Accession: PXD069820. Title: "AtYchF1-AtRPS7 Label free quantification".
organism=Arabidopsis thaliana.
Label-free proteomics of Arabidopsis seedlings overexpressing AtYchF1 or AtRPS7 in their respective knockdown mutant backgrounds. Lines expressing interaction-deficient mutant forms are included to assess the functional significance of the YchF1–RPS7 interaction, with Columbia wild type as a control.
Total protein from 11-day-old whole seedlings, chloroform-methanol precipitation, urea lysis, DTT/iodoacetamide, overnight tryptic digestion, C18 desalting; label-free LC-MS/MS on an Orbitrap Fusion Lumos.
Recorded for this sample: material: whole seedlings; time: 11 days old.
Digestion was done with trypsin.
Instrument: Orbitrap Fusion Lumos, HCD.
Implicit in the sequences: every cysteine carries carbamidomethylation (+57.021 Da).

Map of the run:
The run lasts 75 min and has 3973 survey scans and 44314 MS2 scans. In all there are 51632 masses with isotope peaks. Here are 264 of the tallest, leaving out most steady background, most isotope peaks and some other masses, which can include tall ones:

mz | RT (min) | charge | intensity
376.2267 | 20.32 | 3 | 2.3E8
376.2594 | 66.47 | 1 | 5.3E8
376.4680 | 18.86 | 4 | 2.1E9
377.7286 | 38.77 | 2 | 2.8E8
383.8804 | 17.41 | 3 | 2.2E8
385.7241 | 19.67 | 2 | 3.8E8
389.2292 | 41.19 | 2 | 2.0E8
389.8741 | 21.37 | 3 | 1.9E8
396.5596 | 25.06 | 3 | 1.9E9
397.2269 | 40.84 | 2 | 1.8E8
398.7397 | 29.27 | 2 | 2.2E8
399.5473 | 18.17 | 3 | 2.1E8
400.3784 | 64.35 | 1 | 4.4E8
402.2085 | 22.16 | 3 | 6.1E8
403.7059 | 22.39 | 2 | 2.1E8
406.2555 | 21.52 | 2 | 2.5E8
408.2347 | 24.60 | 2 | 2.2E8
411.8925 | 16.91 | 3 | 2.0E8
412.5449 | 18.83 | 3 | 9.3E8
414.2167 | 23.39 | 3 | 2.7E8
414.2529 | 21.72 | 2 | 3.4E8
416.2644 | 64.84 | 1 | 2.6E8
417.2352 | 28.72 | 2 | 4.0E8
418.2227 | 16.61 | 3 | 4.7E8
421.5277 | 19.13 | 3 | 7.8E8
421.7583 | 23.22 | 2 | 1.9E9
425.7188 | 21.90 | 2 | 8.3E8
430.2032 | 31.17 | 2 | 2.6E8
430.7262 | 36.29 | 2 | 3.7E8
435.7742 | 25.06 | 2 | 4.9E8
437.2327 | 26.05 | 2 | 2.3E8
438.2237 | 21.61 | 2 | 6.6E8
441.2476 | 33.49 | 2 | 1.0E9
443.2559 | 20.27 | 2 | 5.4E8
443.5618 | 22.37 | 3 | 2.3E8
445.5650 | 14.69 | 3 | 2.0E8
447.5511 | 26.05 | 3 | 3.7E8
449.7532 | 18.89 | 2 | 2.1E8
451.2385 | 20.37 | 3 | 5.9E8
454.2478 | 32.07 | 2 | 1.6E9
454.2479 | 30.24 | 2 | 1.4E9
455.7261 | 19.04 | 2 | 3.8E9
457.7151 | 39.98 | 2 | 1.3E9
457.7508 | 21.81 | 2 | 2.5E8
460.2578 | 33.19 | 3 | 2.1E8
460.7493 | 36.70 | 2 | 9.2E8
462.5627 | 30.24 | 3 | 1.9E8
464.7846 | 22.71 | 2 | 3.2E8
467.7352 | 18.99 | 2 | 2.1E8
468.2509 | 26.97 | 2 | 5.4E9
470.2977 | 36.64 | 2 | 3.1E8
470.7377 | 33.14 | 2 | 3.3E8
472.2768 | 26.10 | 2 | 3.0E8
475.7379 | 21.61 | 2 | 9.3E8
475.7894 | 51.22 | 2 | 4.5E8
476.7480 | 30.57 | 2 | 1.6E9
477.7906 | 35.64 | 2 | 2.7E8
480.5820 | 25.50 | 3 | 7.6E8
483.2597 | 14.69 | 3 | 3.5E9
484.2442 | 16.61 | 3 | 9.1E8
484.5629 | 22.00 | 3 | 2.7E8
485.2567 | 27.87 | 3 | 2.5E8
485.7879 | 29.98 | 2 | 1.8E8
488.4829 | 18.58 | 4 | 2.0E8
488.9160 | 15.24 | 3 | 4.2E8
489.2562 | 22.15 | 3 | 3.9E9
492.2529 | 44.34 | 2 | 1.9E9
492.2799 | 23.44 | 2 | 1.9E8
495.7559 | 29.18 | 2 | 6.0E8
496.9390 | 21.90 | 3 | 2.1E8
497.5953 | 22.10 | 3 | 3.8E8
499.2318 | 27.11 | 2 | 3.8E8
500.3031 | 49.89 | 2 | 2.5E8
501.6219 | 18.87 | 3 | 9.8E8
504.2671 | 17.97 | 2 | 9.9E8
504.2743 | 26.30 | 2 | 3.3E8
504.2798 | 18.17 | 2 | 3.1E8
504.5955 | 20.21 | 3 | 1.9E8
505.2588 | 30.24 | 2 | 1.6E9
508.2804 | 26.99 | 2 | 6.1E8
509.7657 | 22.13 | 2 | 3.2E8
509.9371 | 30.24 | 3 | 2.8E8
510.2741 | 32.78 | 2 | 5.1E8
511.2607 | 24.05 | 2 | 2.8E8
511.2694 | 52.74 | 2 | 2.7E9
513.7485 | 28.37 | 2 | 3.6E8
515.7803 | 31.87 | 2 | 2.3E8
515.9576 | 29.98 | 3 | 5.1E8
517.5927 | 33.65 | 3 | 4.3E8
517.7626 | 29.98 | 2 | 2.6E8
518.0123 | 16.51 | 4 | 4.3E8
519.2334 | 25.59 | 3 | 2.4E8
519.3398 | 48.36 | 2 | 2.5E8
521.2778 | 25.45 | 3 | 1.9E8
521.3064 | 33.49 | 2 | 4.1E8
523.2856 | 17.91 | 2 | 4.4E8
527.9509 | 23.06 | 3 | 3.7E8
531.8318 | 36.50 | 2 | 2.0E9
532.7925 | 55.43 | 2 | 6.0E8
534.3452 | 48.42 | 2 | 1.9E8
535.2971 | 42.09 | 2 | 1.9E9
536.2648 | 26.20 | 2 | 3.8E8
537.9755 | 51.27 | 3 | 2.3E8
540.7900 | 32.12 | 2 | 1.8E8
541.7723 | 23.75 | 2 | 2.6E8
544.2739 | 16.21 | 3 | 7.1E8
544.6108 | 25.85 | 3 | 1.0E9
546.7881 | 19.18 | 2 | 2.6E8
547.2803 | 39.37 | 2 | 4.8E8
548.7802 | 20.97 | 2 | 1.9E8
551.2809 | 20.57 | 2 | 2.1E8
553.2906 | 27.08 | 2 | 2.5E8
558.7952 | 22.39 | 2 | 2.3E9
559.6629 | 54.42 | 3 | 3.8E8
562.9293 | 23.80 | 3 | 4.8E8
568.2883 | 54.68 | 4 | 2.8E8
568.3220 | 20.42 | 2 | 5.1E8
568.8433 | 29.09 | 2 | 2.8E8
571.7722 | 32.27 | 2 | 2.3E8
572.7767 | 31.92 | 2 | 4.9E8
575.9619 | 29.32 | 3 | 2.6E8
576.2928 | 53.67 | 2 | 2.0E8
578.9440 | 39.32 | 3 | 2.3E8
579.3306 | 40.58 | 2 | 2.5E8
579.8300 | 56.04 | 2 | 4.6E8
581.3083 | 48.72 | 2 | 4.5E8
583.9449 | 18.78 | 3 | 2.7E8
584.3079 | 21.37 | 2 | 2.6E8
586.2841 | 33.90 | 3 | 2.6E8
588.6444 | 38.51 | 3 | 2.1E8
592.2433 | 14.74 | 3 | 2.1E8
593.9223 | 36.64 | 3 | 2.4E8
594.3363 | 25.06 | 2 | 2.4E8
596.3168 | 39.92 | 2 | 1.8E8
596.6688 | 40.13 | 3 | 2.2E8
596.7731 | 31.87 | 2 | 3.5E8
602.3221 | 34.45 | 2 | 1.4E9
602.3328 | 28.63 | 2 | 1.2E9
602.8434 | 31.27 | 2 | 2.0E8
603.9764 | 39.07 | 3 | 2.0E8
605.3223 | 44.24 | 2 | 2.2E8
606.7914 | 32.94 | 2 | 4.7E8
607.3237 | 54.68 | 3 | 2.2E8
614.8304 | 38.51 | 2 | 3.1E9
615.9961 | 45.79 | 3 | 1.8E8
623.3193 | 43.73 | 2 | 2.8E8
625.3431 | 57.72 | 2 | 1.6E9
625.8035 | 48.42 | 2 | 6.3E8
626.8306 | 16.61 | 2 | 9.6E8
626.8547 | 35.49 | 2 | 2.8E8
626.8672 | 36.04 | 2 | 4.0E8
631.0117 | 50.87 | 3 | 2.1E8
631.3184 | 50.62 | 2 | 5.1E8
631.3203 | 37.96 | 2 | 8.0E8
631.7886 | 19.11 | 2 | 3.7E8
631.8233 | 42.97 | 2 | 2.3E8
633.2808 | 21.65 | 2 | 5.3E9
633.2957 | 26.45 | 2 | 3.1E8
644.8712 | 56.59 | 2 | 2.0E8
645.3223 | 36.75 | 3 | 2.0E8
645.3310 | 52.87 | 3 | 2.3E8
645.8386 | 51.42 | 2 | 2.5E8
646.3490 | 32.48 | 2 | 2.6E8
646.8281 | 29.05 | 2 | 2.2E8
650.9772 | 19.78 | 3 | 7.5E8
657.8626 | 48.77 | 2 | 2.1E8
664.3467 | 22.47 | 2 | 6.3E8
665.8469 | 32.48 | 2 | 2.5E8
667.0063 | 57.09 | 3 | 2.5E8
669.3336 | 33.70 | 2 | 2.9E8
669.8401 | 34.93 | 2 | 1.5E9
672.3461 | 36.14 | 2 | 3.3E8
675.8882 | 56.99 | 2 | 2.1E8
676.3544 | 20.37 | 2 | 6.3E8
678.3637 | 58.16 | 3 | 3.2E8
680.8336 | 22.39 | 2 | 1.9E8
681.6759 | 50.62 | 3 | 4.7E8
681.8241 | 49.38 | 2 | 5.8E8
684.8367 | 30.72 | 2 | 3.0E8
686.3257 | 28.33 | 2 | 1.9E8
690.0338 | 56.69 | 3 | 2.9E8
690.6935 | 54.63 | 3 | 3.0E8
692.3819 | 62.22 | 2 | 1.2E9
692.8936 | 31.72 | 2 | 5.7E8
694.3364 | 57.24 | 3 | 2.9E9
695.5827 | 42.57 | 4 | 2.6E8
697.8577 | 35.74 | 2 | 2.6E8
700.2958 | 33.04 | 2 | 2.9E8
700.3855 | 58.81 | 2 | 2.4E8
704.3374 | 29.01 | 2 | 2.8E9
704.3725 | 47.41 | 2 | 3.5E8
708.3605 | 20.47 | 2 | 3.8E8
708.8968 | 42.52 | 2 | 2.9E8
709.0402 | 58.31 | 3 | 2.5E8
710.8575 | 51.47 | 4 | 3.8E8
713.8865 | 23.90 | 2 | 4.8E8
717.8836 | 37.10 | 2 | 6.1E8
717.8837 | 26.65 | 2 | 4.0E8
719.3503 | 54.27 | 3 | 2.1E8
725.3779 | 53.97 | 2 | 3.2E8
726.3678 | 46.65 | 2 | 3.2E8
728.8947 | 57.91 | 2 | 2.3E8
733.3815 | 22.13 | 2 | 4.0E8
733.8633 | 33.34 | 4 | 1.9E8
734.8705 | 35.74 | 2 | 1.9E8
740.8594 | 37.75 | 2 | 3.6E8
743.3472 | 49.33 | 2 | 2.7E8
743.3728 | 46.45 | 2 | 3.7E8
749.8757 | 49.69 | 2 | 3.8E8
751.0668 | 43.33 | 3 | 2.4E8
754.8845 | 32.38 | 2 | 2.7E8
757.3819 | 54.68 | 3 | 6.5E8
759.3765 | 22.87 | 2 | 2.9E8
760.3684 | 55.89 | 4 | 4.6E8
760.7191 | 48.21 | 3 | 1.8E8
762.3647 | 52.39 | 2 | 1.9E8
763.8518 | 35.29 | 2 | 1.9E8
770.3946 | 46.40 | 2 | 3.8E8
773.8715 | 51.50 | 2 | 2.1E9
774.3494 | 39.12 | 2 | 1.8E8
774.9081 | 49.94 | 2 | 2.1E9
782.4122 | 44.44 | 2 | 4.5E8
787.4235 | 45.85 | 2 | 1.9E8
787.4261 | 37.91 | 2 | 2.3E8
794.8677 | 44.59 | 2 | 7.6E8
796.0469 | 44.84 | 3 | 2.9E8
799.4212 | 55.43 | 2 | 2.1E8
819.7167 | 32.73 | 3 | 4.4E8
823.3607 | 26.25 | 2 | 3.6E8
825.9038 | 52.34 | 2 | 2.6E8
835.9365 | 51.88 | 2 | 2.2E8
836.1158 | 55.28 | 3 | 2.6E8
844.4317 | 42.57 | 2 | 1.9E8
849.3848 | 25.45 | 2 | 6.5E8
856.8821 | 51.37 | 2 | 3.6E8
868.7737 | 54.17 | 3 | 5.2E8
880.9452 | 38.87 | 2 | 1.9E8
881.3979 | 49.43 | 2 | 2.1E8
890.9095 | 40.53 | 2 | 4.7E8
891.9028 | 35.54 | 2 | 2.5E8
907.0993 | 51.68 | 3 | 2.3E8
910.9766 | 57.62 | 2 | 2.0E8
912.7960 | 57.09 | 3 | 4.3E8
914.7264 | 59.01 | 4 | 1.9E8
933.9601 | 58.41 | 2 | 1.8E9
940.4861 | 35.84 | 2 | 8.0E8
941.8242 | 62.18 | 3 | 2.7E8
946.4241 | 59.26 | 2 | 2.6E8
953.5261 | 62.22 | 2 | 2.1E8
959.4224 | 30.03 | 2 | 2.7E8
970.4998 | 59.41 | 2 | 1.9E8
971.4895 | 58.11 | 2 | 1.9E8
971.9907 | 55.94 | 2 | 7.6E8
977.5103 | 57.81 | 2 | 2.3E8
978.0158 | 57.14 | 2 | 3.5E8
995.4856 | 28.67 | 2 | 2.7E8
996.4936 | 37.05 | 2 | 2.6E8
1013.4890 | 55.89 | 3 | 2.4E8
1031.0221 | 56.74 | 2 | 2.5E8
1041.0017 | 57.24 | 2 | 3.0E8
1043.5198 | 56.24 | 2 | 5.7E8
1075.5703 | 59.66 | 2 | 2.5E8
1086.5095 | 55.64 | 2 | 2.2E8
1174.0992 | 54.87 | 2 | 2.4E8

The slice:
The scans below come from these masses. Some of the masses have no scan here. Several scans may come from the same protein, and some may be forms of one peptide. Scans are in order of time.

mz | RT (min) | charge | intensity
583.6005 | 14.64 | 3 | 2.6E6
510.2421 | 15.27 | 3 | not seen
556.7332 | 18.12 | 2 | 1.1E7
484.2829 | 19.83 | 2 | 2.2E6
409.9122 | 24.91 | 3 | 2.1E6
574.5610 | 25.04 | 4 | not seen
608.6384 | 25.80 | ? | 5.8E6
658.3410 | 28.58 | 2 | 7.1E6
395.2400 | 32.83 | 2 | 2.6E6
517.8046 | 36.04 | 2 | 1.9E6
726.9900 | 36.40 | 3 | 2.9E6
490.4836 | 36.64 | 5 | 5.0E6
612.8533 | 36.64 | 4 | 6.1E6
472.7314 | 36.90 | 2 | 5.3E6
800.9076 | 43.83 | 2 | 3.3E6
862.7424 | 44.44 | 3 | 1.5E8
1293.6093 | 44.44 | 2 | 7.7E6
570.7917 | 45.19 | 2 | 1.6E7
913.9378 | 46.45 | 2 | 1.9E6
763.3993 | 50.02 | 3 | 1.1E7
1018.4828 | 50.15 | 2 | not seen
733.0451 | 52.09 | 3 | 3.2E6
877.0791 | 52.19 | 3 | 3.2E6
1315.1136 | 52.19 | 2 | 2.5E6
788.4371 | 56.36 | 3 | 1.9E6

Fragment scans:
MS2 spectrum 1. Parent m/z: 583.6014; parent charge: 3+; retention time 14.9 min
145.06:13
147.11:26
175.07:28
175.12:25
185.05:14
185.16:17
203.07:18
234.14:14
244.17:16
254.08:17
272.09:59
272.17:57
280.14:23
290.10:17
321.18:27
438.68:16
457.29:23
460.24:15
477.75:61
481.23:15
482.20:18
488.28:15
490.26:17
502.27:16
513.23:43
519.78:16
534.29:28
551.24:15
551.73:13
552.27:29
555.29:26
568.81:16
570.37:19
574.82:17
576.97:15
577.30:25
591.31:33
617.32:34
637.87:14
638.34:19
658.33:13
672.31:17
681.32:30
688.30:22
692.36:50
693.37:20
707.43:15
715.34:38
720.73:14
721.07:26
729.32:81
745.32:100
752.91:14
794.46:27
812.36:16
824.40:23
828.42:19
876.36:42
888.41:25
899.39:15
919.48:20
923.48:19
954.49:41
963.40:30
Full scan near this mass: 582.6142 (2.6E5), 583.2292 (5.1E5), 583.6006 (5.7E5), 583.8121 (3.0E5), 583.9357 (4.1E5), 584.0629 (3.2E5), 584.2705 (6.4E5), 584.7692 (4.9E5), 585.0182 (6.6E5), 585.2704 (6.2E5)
Peak identities:
175.12 → y1
490.26 → y4
591.31 → y5
692.36 → y6
Peptide call: NNGKPCDGDVTTDVTR [90%]
Likely co-fragmented peptide: DSSMGGYM[Oxidation]SSK, charge 2, m/z 583.23; its peaks: y1 147.11, b2 203.07, y2 234.14, b3 290.10, y3 321.18, y6 688.30, y7 745.32, y8 876.36, y9 963.40

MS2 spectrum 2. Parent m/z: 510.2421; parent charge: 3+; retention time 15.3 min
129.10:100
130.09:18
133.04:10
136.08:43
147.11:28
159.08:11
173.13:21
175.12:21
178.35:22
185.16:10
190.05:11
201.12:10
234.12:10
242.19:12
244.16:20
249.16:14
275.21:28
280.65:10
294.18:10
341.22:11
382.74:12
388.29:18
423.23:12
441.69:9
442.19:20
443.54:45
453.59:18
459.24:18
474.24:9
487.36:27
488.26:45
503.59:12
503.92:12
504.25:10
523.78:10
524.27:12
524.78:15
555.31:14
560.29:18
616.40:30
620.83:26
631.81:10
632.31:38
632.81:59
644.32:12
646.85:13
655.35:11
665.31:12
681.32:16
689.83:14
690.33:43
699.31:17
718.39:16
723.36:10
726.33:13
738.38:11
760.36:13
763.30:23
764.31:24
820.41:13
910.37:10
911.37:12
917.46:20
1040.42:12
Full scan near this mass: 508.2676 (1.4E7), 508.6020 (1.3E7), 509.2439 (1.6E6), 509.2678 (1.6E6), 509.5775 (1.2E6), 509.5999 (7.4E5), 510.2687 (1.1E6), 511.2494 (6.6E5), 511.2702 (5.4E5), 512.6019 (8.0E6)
Peak identities:
133.04 → imm. C(cam)
136.08 → imm. Y
173.13 → a2
175.12 → y1
201.12 → b2
280.65 → y4++
423.23 → y3
443.54 → y10+++
459.24 → y7++
560.29 → y4
723.36 → y5
820.41 → y6
917.46 → y7
Peptide call: SLHNCPPYHTFR [99%]
Likely co-fragmented peptide: SM[Oxidation]REEGGFEVIKK, charge 3, m/z 509.26; its peaks: y1 147.11, y2 275.21, y3 388.29, y4 487.36, y5 616.40, b7 763.30, b8 910.37

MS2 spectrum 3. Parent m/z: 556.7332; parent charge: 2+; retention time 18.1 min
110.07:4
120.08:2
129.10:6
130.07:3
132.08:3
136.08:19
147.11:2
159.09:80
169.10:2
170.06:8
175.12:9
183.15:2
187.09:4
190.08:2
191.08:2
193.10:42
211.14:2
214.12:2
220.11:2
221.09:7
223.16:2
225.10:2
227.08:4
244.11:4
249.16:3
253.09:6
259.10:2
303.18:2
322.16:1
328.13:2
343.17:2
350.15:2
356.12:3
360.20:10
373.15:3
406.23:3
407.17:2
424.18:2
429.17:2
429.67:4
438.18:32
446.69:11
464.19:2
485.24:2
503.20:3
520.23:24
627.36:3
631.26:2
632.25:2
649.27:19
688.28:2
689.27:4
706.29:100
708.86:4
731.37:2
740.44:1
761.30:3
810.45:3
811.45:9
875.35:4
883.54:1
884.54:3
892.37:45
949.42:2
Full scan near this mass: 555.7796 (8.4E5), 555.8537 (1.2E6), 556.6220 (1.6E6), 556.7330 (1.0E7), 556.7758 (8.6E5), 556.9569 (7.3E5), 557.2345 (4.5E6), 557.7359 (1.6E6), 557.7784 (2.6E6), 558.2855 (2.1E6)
Peak identities:
136.08 → imm. Y
159.09 → imm. W
175.12 → y1
193.10 → a2
221.09 → b2
244.11 → internal WG
303.18 → y2
322.16 → internal YW-CO
350.15 → internal YW
360.20 → y3
373.15 → internal WGE
407.17 → b3
438.18 → y7-NH3++
446.69 → y7++
464.19 → b4
503.20 → y4-NH3
520.23 → y4
631.26 → y5-H2O
649.27 → y5
688.28 → y6-H2O
689.27 → y6-NH3
706.29 → y6
875.35 → y7-NH3
892.37 → y7
Peptide call: GYWGECGQR [99%]

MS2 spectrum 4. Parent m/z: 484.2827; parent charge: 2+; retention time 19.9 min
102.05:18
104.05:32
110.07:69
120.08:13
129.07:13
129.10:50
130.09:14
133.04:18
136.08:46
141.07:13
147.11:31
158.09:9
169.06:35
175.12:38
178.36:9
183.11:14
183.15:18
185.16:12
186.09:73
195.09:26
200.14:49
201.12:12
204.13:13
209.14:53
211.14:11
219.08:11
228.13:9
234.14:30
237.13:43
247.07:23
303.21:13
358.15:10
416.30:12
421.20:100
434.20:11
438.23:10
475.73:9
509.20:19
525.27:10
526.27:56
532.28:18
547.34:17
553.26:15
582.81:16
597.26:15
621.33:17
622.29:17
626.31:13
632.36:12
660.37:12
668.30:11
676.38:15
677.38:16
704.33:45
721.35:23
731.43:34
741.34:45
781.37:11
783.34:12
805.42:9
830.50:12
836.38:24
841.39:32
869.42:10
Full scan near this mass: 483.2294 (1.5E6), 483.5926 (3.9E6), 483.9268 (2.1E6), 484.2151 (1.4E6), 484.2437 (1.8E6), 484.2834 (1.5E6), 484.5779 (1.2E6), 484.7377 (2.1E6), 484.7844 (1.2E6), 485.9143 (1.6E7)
Peak identities:
110.07 → imm. H
129.10 → y1-H2O
130.09 → y1-NH3
147.11 → y1
209.14 → a2
234.14 → y2
237.13 → b2
621.33 → b6
632.36 → y6
731.43 → y7
830.50 → y8
Peptide call: HVVGLDISK [99%]

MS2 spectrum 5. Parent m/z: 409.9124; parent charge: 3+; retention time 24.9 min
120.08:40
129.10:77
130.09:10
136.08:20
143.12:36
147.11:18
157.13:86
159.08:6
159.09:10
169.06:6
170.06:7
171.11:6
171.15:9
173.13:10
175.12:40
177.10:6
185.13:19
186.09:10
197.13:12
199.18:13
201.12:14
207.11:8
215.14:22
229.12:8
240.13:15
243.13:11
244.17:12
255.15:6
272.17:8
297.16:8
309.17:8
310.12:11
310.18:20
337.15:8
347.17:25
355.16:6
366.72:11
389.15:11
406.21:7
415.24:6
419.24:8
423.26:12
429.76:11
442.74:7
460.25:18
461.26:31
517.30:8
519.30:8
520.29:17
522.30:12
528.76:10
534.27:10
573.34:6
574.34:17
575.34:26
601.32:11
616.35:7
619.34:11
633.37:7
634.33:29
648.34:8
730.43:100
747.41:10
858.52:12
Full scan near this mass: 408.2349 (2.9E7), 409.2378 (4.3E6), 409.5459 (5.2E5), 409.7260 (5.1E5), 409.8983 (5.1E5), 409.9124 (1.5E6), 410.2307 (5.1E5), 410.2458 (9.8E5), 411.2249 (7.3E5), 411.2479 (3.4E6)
Peak identities:
120.08 → imm. F
157.13 → a2
175.12 → y1
185.13 → b2
255.15 → y2-NH3
272.17 → y2
419.24 → y3
429.76 → y7++
520.29 → y4
522.30 → y9++
616.35 → y5-NH3
633.37 → y5
730.43 → y6
858.52 → y7
Peptide call: ALGQKPLTFPR [99%]

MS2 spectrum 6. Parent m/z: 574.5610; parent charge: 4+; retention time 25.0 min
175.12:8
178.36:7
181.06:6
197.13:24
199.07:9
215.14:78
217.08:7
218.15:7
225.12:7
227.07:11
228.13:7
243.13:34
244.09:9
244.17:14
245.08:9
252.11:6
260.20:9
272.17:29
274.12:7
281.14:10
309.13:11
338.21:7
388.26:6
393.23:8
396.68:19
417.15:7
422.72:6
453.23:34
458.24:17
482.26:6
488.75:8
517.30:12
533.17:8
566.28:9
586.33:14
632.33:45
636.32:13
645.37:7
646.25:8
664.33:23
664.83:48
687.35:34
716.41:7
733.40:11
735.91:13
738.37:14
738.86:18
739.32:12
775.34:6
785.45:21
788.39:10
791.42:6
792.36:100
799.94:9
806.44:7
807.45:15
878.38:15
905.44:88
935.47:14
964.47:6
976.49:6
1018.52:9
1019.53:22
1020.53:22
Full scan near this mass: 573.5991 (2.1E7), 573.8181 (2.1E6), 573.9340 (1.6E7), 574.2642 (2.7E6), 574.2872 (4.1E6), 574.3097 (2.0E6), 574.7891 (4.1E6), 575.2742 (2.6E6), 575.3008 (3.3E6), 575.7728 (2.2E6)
Peak identities:
175.12 → y1
228.13 → b2
393.23 → y7++
785.45 → y7
Peptide call: VQNVVEKPHNDHLPLLEASR [60%]
Likely co-fragmented peptide: EILCDEQLK, charge 2, m/z 574.29; its peaks: b2 243.13, y2 260.20, y3 388.26, y4 517.30, y5 632.33, y6 792.36, y7 905.44, y8 1018.52

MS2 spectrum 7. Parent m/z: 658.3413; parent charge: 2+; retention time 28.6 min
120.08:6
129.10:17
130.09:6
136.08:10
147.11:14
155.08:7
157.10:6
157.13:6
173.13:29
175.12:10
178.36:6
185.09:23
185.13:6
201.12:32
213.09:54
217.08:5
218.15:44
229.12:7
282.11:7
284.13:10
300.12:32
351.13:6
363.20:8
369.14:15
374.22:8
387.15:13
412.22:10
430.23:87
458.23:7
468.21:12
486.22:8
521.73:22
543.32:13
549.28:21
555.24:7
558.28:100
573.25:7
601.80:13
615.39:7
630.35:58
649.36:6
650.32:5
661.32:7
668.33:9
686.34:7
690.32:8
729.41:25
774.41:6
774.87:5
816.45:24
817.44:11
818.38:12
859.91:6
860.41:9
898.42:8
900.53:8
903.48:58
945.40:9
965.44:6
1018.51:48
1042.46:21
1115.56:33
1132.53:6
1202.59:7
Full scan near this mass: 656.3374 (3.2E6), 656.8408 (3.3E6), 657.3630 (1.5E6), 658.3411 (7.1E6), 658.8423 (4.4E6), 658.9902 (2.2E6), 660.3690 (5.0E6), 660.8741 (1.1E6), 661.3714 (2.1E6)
Peak identities:
129.10 → y1-H2O
130.09 → y1-NH3
147.11 → y1
157.10 → internal SP-CO
173.13 → a2
185.09 → internal SP
201.12 → b2
213.09 → internal PD
218.15 → y2
282.11 → internal SPD-H2O
284.13 → internal PDA
300.12 → internal SPD
387.15 → internal SPDS
412.22 → y4-H2O
430.23 → y4
486.22 → internal PDSSV
543.32 → y5
549.28 → y11-H2O++
558.28 → y11++
573.25 → internal PDSSVS
601.80 → y12++
630.35 → y6
668.33 → b7-H2O
686.34 → b7
729.41 → y7
816.45 → y8
903.48 → y9
1018.51 → y10
1115.56 → y11
1202.59 → y12
Peptide call: ISPDSSVSLPDAK [99%]

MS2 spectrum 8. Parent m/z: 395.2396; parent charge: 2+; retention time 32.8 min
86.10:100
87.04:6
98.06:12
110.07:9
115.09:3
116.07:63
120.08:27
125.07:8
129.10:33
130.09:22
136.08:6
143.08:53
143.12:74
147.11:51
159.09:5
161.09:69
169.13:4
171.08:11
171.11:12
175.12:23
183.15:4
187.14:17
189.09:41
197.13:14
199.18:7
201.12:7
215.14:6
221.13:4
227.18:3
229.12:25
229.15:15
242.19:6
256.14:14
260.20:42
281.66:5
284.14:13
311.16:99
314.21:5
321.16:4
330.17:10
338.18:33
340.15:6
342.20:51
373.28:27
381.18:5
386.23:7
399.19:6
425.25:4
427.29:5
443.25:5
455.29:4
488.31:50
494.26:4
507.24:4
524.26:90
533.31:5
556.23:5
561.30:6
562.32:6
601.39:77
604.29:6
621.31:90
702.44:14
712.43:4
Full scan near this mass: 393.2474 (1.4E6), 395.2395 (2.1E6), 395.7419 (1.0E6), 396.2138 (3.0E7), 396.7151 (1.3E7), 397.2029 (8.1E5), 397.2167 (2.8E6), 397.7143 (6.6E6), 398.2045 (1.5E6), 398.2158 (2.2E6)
Peak identities:
86.10 → imm. L/I
129.10 → y1-H2O
130.09 → y1-NH3
147.11 → y1
161.09 → a2
171.08 → b2-H2O
189.09 → b2
242.19 → y2-H2O
260.20 → y2
330.17 → internal TLD
342.20 → internal LDL
373.28 → y3
386.23 → p-H2O++
399.19 → b4-H2O
443.25 → internal TLDL
455.29 → internal LDLL
488.31 → y4
601.39 → y5
702.44 → y6
Peptide call: STLDLLK [99%]

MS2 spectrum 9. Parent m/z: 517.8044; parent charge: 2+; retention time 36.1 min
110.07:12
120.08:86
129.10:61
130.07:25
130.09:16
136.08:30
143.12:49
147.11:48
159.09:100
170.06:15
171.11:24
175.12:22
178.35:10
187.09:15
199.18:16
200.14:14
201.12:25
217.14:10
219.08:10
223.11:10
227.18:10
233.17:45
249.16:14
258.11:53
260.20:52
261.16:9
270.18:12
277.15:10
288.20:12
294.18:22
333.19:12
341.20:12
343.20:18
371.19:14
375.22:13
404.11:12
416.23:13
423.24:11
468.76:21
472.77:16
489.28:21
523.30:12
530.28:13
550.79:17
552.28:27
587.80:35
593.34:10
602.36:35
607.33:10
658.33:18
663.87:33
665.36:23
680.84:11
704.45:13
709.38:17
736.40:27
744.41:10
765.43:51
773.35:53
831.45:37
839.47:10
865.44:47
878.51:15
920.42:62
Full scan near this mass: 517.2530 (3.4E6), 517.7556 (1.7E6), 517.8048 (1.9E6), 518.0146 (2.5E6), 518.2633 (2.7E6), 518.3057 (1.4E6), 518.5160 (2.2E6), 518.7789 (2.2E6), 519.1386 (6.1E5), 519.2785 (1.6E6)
Peak identities:
129.10 → a2
136.08 → imm. Y
175.12 → y1
270.18 → b3
288.20 → y2
489.28 → y4
602.36 → y5
765.43 → y6
878.51 → y7
Peptide call: GVIYLSNIR [99%]

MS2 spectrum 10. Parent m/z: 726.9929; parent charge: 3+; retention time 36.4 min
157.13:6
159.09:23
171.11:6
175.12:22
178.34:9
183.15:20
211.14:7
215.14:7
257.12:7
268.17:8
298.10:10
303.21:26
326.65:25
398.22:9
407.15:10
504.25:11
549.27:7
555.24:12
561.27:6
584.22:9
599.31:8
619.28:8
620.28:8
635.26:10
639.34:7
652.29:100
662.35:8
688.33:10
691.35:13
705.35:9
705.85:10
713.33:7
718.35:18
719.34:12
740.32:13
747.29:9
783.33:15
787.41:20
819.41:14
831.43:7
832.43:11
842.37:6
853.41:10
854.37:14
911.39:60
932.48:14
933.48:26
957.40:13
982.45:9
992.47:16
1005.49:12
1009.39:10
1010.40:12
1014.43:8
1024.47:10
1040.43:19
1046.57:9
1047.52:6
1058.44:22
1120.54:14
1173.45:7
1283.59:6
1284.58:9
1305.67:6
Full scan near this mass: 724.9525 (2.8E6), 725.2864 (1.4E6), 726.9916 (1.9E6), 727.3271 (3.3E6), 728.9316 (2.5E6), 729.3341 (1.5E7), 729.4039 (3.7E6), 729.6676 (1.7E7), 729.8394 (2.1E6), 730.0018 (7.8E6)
Peak identities:
175.12 → y1
268.17 → internal PIG
326.65 → y5++
398.22 → b3
555.24 → y4
561.27 → y10++
635.26 → y5-NH3
652.29 → y5
713.33 → b6
783.33 → y6
842.37 → b7
854.37 → y7
911.39 → y8
957.40 → b8
1024.47 → y9
1040.43 → b9-H2O
1058.44 → b9
Peptide call: FIHEGEEDTPIGAMPGCYR [99%]

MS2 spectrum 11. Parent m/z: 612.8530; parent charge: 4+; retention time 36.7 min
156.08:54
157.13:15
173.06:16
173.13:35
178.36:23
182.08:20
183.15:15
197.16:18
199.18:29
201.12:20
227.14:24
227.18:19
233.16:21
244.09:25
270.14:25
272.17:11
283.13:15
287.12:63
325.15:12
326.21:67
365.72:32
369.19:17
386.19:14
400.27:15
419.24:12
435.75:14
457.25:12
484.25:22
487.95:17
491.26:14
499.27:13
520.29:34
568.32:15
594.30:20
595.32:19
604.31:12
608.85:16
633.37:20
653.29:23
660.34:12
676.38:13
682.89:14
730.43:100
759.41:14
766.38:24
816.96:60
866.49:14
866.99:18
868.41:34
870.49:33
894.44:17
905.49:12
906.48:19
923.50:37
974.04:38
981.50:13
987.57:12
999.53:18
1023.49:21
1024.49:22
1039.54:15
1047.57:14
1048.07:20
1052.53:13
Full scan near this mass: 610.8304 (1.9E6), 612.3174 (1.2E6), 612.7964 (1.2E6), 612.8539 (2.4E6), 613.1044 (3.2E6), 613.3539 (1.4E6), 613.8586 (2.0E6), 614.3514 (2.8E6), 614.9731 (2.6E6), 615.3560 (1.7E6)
Compared with scan 5, this peptide measures about 1220.67 Da heavier. Recurring here: scan 5's y2, y3, y4, y5 and y6.
Peak identities:
272.17 → y2
365.72 → y6++
419.24 → y3
487.95 → y13+++
520.29 → y4
633.37 → y5
682.89 → y12++
730.43 → y6
816.96 → y15++
866.49 → y16++
866.99 → y16++ isotope
923.50 → y17++
974.04 → y18++
987.57 → b9
1047.57 → y19++
1048.07 → y19++ isotope
Peptide call: KIIFTNVGNPHALGQKPLTFPR [99%]

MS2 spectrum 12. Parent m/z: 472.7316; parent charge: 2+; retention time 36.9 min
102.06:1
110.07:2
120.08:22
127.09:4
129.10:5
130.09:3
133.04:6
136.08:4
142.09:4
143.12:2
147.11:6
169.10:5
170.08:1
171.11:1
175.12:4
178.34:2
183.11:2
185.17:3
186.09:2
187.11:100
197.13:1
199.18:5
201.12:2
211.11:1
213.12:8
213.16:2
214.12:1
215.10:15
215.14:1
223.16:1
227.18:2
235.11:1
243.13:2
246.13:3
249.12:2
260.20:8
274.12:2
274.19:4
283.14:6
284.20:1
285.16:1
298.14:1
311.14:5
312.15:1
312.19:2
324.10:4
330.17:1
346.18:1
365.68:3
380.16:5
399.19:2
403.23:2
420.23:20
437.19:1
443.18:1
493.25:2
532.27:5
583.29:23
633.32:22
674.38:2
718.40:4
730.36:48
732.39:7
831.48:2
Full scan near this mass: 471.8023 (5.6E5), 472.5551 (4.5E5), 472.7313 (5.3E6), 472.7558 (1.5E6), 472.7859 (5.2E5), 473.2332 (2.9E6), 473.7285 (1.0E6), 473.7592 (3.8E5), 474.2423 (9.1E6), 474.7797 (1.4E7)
Peak identities:
120.08 → imm. F
129.10 → y1-H2O
130.09 → y1-NH3
133.04 → imm. C(cam)
136.08 → imm. Y
147.11 → y1
187.11 → a2
215.10 → b2
246.13 → internal CL-CO
260.20 → y2
274.12 → internal CL
283.14 → internal FY-CO
311.14 → internal FY
324.10 → internal YC
365.68 → y5++
420.23 → y3
583.29 → y4
730.36 → y5
Peptide call: DVFYCLK [98%]

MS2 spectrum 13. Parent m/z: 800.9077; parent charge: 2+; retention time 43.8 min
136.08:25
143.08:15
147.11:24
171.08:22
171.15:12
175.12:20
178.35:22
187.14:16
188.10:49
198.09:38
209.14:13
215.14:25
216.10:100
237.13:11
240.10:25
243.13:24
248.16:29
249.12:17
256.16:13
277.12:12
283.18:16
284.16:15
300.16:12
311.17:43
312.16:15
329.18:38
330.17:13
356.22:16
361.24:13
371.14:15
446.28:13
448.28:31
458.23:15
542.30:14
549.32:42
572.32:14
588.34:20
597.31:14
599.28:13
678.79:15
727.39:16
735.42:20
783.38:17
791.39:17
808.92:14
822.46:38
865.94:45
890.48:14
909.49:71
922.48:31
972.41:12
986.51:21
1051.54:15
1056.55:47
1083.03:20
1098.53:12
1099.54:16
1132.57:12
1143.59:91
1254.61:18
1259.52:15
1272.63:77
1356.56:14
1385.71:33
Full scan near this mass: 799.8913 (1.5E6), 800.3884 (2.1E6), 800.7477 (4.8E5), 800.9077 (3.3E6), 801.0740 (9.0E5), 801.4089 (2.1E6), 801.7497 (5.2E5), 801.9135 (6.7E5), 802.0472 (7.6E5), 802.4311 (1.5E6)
Peak identities:
147.11 → y1
187.14 → internal TL-CO
188.10 → a2
198.09 → b2-H2O
215.14 → internal TL
216.10 → b2
243.13 → internal LE
248.16 → y2
311.17 → b3-H2O
312.16 → b3-NH3
329.18 → b3
330.17 → internal LES
361.24 → y3
448.28 → y4
458.23 → b4
549.32 → y5
735.42 → y7
822.46 → y8
909.49 → y9
1056.55 → y10
1143.59 → y11
1254.61 → y12-H2O
1272.63 → y12
1385.71 → y13
Peptide call: NTLESFSSSVTSITK [99%]

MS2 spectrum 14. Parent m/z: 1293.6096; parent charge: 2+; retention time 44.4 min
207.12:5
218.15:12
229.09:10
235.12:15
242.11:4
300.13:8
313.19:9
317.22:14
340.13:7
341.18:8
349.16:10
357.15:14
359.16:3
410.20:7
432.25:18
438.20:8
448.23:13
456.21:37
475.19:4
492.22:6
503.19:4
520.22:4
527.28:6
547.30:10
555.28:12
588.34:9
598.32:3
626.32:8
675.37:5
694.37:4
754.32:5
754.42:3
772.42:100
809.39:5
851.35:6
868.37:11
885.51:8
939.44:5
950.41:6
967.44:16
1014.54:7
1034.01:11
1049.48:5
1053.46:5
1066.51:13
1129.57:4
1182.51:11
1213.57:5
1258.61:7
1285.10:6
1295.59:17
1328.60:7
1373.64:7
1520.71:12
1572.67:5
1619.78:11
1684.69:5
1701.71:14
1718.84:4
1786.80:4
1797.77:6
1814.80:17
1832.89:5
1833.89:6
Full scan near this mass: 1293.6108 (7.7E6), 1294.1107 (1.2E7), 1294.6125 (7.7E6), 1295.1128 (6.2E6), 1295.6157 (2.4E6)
Peak identities:
207.12 → internal PH-CO
218.15 → y2
229.09 → b2
235.12 → internal PH
242.11 → internal PSG
300.13 → b3
313.19 → internal NVV
317.22 → y3
340.13 → b4-NH3
341.18 → internal PSGV
349.16 → internal PHN
357.15 → b4
359.16 → internal SGVD
432.25 → y4
448.23 → internal PHNV
456.21 → internal PSGVD
492.22 → a5
503.19 → b5-NH3
520.22 → b5
547.30 → internal PHNVV
555.28 → internal PSGVDV
588.34 → y6
675.37 → y7
694.37 → internal PHNVVF
754.32 → b7
772.42 → y8
851.35 → b15++
868.37 → b8
885.51 → y9
939.44 → a9
950.41 → b9-NH3
967.44 → b9
1014.54 → y10
1034.01 → y19++
1049.48 → b10-NH3
1066.51 → b10
1129.57 → y11
1213.57 → b11
1258.61 → y12
1285.10 → p-NH3++
1328.60 → b12
1373.64 → y13
1520.71 → y14
1572.67 → b14
1619.78 → y15
1684.69 → b15-NH3
1701.71 → b15
1718.84 → y16
1786.80 → a16
1797.77 → b16-NH3
1814.80 → b16
1832.89 → y17
1833.89 → y17 isotope
Peptide call: NNAGYPHNVVFDEDEIPSGVDVAK [99%]

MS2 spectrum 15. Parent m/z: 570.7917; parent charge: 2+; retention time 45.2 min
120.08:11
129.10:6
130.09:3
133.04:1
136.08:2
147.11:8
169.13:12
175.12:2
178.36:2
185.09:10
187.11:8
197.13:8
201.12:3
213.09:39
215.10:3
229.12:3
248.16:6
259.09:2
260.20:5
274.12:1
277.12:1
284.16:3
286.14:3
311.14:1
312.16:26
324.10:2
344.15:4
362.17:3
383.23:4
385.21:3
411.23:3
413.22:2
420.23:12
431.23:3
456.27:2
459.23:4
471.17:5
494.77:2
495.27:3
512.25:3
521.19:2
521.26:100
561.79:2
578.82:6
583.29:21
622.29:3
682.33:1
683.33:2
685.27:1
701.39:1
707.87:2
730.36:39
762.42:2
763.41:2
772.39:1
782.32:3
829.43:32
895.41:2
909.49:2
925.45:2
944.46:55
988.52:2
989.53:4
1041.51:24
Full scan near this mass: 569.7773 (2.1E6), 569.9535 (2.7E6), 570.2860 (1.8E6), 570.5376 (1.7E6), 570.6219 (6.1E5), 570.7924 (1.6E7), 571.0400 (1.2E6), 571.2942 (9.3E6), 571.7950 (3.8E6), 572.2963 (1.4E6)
Compared with scan 12, this peptide measures about 196.12 Da heavier. The peaks in common include that scan's y1, y2, y3, y4 and y5. Moved by the same mass: scan 12's b2 to 411.23 (b4 here).
Peak identities:
120.08 → imm. F
129.10 → y1-H2O
130.09 → y1-NH3
133.04 → imm. C(cam)
136.08 → imm. Y
147.11 → y1
169.13 → a2
185.09 → internal PD-CO
187.11 → internal DV-CO
197.13 → b2
213.09 → internal PD
215.10 → internal DV
260.20 → y2
274.12 → internal CL
284.16 → a3
311.14 → internal FY
312.16 → b3
324.10 → internal YC
362.17 → internal DVF
383.23 → a4
411.23 → b4
420.23 → y3
459.23 → internal PDVF
471.17 → internal FYC
512.25 → y8-H2O++
521.26 → y8++
583.29 → y4
622.29 → internal PDVFY
730.36 → y5
782.32 → internal PDVFYC
829.43 → y6
944.46 → y7
1041.51 → y8
Peptide call: VPDVFYCLK [99%]

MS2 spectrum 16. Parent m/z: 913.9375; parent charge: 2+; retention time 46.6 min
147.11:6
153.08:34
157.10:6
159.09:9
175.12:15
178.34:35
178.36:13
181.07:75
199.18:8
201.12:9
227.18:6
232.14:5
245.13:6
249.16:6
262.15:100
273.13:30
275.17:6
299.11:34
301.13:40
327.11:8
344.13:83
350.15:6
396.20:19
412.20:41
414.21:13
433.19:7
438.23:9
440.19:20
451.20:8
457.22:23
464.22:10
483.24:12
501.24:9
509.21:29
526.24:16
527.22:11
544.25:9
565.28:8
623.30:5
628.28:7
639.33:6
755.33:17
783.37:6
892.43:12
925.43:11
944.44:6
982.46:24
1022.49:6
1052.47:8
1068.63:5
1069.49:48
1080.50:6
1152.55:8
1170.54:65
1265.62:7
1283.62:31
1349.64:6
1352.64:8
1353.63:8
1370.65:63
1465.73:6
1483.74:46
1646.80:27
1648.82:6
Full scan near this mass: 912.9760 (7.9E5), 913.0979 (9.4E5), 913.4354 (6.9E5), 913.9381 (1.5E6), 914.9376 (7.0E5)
Peak identities:
153.08 → a1
175.12 → y1
181.07 → b1
201.12 → internal LS
245.13 → y2-NH3
262.15 → y2
344.13 → b2
457.22 → b3
526.24 → b4-H2O
544.25 → b4
639.33 → b5-H2O
755.33 → y7
925.43 → y9
982.46 → y10
1052.47 → y11-NH3
1069.49 → y11
1170.54 → y12
1265.62 → y13-H2O
1283.62 → y13
1352.64 → y14-H2O
1353.63 → y14-NH3
1370.65 → y14
1465.73 → y15-H2O
1483.74 → y15
1646.80 → y16
Peptide call: [Carbamyl]-HYLSLTSGGLGAYSDSR [90%]

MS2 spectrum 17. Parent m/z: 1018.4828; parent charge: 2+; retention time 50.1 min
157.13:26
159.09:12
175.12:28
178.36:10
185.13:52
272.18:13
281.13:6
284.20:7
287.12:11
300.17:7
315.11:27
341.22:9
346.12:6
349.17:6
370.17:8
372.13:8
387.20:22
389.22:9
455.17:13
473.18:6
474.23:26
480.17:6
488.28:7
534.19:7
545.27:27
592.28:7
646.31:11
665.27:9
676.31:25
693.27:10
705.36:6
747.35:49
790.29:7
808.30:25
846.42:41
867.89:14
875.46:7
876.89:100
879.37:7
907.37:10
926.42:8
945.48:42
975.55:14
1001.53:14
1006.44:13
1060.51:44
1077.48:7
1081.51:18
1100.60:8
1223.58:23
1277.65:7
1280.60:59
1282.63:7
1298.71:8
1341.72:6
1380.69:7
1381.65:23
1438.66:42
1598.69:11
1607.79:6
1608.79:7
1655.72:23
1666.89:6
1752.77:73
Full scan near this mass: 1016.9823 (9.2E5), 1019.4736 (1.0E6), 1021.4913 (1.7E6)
Peak identities:
157.13 → a2
175.12 → y1
185.13 → b2
284.20 → b3
315.11 → internal PGC
370.17 → y3-NH3
372.13 → internal PGCG
387.20 → y3
473.18 → internal PGCGT
474.23 → y4
545.27 → y5
676.31 → y6
747.35 → y7
846.42 → y8
867.89 → y17-H2O++
876.89 → y17++
926.42 → y18++
945.48 → y9
1060.51 → y10
1223.58 → y11
1280.60 → y12
1381.65 → y13
1438.66 → y14
1598.69 → y15
1655.72 → y16
1752.77 → y17
Peptide call: ALVPGCGTGYDVVAMASPDR [99%]

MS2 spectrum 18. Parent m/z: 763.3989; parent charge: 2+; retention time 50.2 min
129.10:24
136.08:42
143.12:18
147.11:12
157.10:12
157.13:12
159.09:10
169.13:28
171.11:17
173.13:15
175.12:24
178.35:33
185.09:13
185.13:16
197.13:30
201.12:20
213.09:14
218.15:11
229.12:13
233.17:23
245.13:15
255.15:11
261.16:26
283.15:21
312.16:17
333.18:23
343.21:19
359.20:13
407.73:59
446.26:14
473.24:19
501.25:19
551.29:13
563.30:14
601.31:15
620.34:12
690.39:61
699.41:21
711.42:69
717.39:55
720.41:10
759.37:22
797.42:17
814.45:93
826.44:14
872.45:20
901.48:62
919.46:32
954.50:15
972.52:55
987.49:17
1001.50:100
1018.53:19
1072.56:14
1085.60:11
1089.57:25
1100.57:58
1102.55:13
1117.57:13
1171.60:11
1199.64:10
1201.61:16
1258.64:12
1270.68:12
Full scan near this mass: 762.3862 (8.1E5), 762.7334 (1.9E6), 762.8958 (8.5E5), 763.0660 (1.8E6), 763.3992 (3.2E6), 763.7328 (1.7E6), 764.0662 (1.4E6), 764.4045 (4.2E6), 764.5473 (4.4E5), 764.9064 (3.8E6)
Peak identities:
136.08 → imm. Y
175.12 → y1
233.17 → a2
261.16 → b2
343.21 → y3
711.42 → y7
826.44 → y8
954.50 → y9
1117.57 → y10
Peptide call: LFFYQDPGTIPAR isolated at M+1 [95%]

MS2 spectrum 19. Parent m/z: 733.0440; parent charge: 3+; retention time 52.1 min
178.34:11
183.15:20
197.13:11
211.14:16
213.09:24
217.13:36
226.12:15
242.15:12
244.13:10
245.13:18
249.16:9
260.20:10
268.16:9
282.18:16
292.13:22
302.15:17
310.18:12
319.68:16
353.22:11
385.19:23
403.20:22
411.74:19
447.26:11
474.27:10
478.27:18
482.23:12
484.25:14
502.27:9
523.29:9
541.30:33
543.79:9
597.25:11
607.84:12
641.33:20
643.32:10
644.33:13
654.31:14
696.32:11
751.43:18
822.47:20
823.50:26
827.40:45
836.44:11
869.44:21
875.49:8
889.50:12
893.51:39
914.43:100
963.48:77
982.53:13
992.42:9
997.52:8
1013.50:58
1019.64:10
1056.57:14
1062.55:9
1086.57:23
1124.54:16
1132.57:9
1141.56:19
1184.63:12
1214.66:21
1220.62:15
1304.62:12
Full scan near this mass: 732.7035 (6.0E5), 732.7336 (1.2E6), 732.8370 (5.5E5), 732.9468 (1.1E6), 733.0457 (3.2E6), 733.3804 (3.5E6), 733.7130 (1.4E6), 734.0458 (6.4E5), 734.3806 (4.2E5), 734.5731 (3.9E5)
Peak identities:
183.15 → internal PL-CO
211.14 → internal PL
226.12 → b2-H2O
244.13 → b2
260.20 → y2
282.18 → internal PIA
292.13 → internal YQ
319.68 → b6++
353.22 → internal PIAA
411.74 → b8++
447.26 → b9++
478.27 → y4
523.29 → b5-H2O
541.30 → b5
641.33 → y5
751.43 → b7
822.47 → b8
827.40 → y7
875.49 → b9-H2O
893.51 → b9
914.43 → y8
1013.50 → y9
1056.57 → b10
1124.54 → y10-NH3
1141.56 → y10
1184.63 → b11
1304.62 → y11
Peptide call: DKSPLPIAAYQVSGEYSMIK [99%]

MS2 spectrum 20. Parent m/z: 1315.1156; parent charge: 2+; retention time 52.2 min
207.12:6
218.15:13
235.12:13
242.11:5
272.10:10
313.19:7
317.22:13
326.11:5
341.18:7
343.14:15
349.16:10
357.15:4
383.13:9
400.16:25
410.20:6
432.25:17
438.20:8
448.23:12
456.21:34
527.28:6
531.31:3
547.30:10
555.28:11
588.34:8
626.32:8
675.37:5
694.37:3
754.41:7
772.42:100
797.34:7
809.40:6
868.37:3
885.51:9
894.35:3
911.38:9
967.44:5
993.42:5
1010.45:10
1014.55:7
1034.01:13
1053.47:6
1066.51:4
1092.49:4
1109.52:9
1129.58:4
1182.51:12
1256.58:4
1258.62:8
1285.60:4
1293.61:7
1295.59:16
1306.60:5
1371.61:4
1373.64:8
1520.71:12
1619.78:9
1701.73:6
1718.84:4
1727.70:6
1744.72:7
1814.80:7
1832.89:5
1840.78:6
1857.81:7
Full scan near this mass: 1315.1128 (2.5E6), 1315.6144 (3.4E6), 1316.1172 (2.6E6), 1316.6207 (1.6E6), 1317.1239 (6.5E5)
Compared with scan 14, the neutral mass is about 43.01 Da heavier. The peaks in common include scan 14's y11, y12, y13, y14, y15, y16, y17 and y19++. Shifted by that mass: that scan's b2 to 272.10, b3 to 343.14, b4 to 400.16, b7 to 797.34, b8 to 911.38.
Peak identities:
207.12 → internal PH-CO
218.15 → y2
235.12 → internal PH
242.11 → internal PSG
272.10 → b2
313.19 → internal NVV
317.22 → y3
326.11 → b3-NH3
341.18 → internal PSGV
343.14 → b3
349.16 → internal PHN
383.13 → b4-NH3
400.16 → b4
432.25 → y4
448.23 → internal PHNV
456.21 → internal PSGVD
531.31 → y5
547.30 → internal PHNVV
555.28 → internal PSGVDV
588.34 → y6
675.37 → y7
694.37 → internal PHNVVF
754.41 → y8-H2O
772.42 → y8
797.34 → b7
885.51 → y9
894.35 → b8-NH3
911.38 → b8
993.42 → b9-NH3
1010.45 → b9
1014.55 → y10
1034.01 → y19++
1092.49 → b10-NH3
1109.52 → b10
1129.58 → y11
1256.58 → b11
1258.62 → y12
1306.60 → p-NH3++
1371.61 → b12
1373.64 → y13
1520.71 → y14
1619.78 → y15
1718.84 → y16
1727.70 → b15-NH3
1744.72 → b15
1832.89 → y17
1840.78 → b16-NH3
1857.81 → b16
Peptide call: [Carbamyl]-NNAGYPHNVVFDEDEIPSGVDVAK [85%]

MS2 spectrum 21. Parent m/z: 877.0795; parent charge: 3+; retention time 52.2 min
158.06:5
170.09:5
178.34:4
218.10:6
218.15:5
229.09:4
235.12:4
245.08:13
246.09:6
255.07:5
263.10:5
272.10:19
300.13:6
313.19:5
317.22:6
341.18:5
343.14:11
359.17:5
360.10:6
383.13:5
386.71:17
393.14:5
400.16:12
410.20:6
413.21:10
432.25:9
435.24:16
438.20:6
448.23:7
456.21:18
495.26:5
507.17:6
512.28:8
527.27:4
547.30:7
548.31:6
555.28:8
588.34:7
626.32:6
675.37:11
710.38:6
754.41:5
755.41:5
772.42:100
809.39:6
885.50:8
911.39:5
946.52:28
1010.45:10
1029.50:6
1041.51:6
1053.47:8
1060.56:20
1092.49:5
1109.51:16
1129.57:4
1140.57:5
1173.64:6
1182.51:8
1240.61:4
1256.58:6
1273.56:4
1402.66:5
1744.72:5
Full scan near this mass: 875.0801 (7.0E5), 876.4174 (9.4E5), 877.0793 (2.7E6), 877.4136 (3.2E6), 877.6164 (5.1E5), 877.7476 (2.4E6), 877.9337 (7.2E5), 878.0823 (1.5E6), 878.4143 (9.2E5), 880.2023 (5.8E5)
The same neutral mass as scan 20, at another charge and at about the same time. Shared peaks include scan 20's y2, y3, y4, y6, y7, y8, y9 and y11.
Peak identities:
158.06 → b1
218.15 → y2
235.12 → internal PH
245.08 → internal DE
255.07 → b2-NH3
263.10 → internal FD
272.10 → b2
313.19 → internal NVV
317.22 → y3
341.18 → internal PSGV
343.14 → b3
360.10 → internal DED
383.13 → b4-NH3
386.71 → y8++
400.16 → b4
432.25 → y4
448.23 → internal PHNV
456.21 → internal PSGVD
507.17 → internal FDED
547.30 → internal PHNVV
555.28 → internal PSGVDV
588.34 → y6
675.37 → y7
754.41 → y8-H2O
772.42 → y8
885.50 → y9
1010.45 → b9
1092.49 → b10-NH3
1109.51 → b10
1129.57 → y11
1240.61 → y12-H2O
1256.58 → b11
1744.72 → b15
Peptide call: [Carbamyl]-NNAGYPHNVVFDEDEIPSGVDVAK [90%]

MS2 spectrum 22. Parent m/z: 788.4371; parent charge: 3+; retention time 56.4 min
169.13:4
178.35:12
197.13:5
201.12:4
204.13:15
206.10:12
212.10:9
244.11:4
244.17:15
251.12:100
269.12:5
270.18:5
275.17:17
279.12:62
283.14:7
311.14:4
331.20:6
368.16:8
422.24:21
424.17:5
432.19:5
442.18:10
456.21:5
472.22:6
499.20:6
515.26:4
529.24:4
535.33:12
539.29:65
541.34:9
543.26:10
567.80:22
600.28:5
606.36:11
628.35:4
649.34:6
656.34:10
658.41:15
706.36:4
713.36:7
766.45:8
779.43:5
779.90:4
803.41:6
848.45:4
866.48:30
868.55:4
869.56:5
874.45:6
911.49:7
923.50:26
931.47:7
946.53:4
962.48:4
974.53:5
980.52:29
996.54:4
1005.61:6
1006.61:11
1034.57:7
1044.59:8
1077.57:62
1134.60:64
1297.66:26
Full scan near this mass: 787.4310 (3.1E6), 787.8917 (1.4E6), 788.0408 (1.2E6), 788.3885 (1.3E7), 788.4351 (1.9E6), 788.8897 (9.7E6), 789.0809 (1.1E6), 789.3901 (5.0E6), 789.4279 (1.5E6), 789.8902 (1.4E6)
Peak identities: -
Peptide call: unidentified

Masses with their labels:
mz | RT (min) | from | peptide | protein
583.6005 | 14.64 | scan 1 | NNGKPCDGDVTTDVTR | DUF7705 domain-containing protein (A0A654F3W9)
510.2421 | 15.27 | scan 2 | SLHNCPPYHTFR | DUF7705 domain-containing protein (A0A654F3W9)
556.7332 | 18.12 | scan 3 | GYWGECGQR | GGAT1 (or a close relative)
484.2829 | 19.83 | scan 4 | HVVGLDISK | hypothetical protein (A0A7G2EHY1)
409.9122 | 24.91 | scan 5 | ALGQKPLTFPR | GGAT1 (or a close relative)
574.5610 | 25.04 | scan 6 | VQNVVEKPHNDHLPLLEASR (uncertain) | hypothetical protein (A0A7G2EHY1), if the peptide is right
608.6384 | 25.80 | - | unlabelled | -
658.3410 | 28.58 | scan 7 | ISPDSSVSLPDAK | hypothetical protein (A0A7G2ESL0)
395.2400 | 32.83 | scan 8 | STLDLLK | hypothetical protein (A0A7G2ESL0)
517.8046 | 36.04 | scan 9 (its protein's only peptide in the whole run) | GVIYLSNIR | Classical AGP protein (Q9LYG2) (rests on one peptide)
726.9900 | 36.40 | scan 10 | FIHEGEEDTPIGAMPGCYR | HEMB1
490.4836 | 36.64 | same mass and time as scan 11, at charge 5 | KIIFTNVGNPHALGQKPLTFPR | GGAT1 (or a close relative)
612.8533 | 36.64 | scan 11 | KIIFTNVGNPHALGQKPLTFPR | GGAT1 (or a close relative)
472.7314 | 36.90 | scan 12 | DVFYCLK | GGAT1 (or a close relative)
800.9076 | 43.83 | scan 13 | NTLESFSSSVTSITK | hypothetical protein (A0A7G2ESL0)
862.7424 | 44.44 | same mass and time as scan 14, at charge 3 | NNAGYPHNVVFDEDEIPSGVDVAK | DRT112
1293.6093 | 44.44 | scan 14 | NNAGYPHNVVFDEDEIPSGVDVAK | DRT112
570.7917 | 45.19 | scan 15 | VPDVFYCLK | GGAT1 (or a close relative)
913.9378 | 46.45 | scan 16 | [Carbamyl]-HYLSLTSGGLGAYSDSR | GGAT1 (or a close relative)
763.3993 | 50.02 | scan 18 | LFFYQDPGTIPAR isolated at M+1 | DUF7705 domain-containing protein (A0A654F3W9)
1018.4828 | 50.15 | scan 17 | ALVPGCGTGYDVVAMASPDR | hypothetical protein (A0A7G2EHY1)
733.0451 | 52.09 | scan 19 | DKSPLPIAAYQVSGEYSMIK | HEMB1
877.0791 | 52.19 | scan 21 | [Carbamyl]-NNAGYPHNVVFDEDEIPSGVDVAK | DRT112
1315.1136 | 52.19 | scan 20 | [Carbamyl]-NNAGYPHNVVFDEDEIPSGVDVAK | DRT112
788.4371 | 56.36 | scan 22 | unlabelled | -

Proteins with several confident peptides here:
- Scans 1, 2 and 18: 3 peptides of DUF7705 domain-containing protein (At2g47010, A0A654F3W9). These scans cover residues 317-332, 350-361 and 449-461 of its 493 residues.
- Scans 3, 5, 11, 12, 15 and 16: 6 peptides of Glutamate--glyoxylate aminotransferase 1 (GGAT1, Q9LR30). These scans cover residues 39-60, 91-107, 292-300 and 411-419 of its 481 residues. Each could also come from a close relative.
- Scans 4 and 17: 2 peptides of hypothetical protein (AT9943_LOCUS9372, A0A7G2EHY1). These scans cover residues 263-291 of its 426 residues. Scan 6 may belong here too.
- Scans 7, 8 and 13: 3 peptides of hypothetical protein (AT9943_LOCUS14067, A0A7G2ESL0). These scans cover residues 134-146, 195-209 and 369-375 of its 717 residues.
- Scans 10 and 19: 2 peptides of Delta-aminolevulinic acid dehydratase 1, chloroplastic (HEMB1, Q9SFH9). These scans cover residues 136-154 and 365-384 of its 430 residues.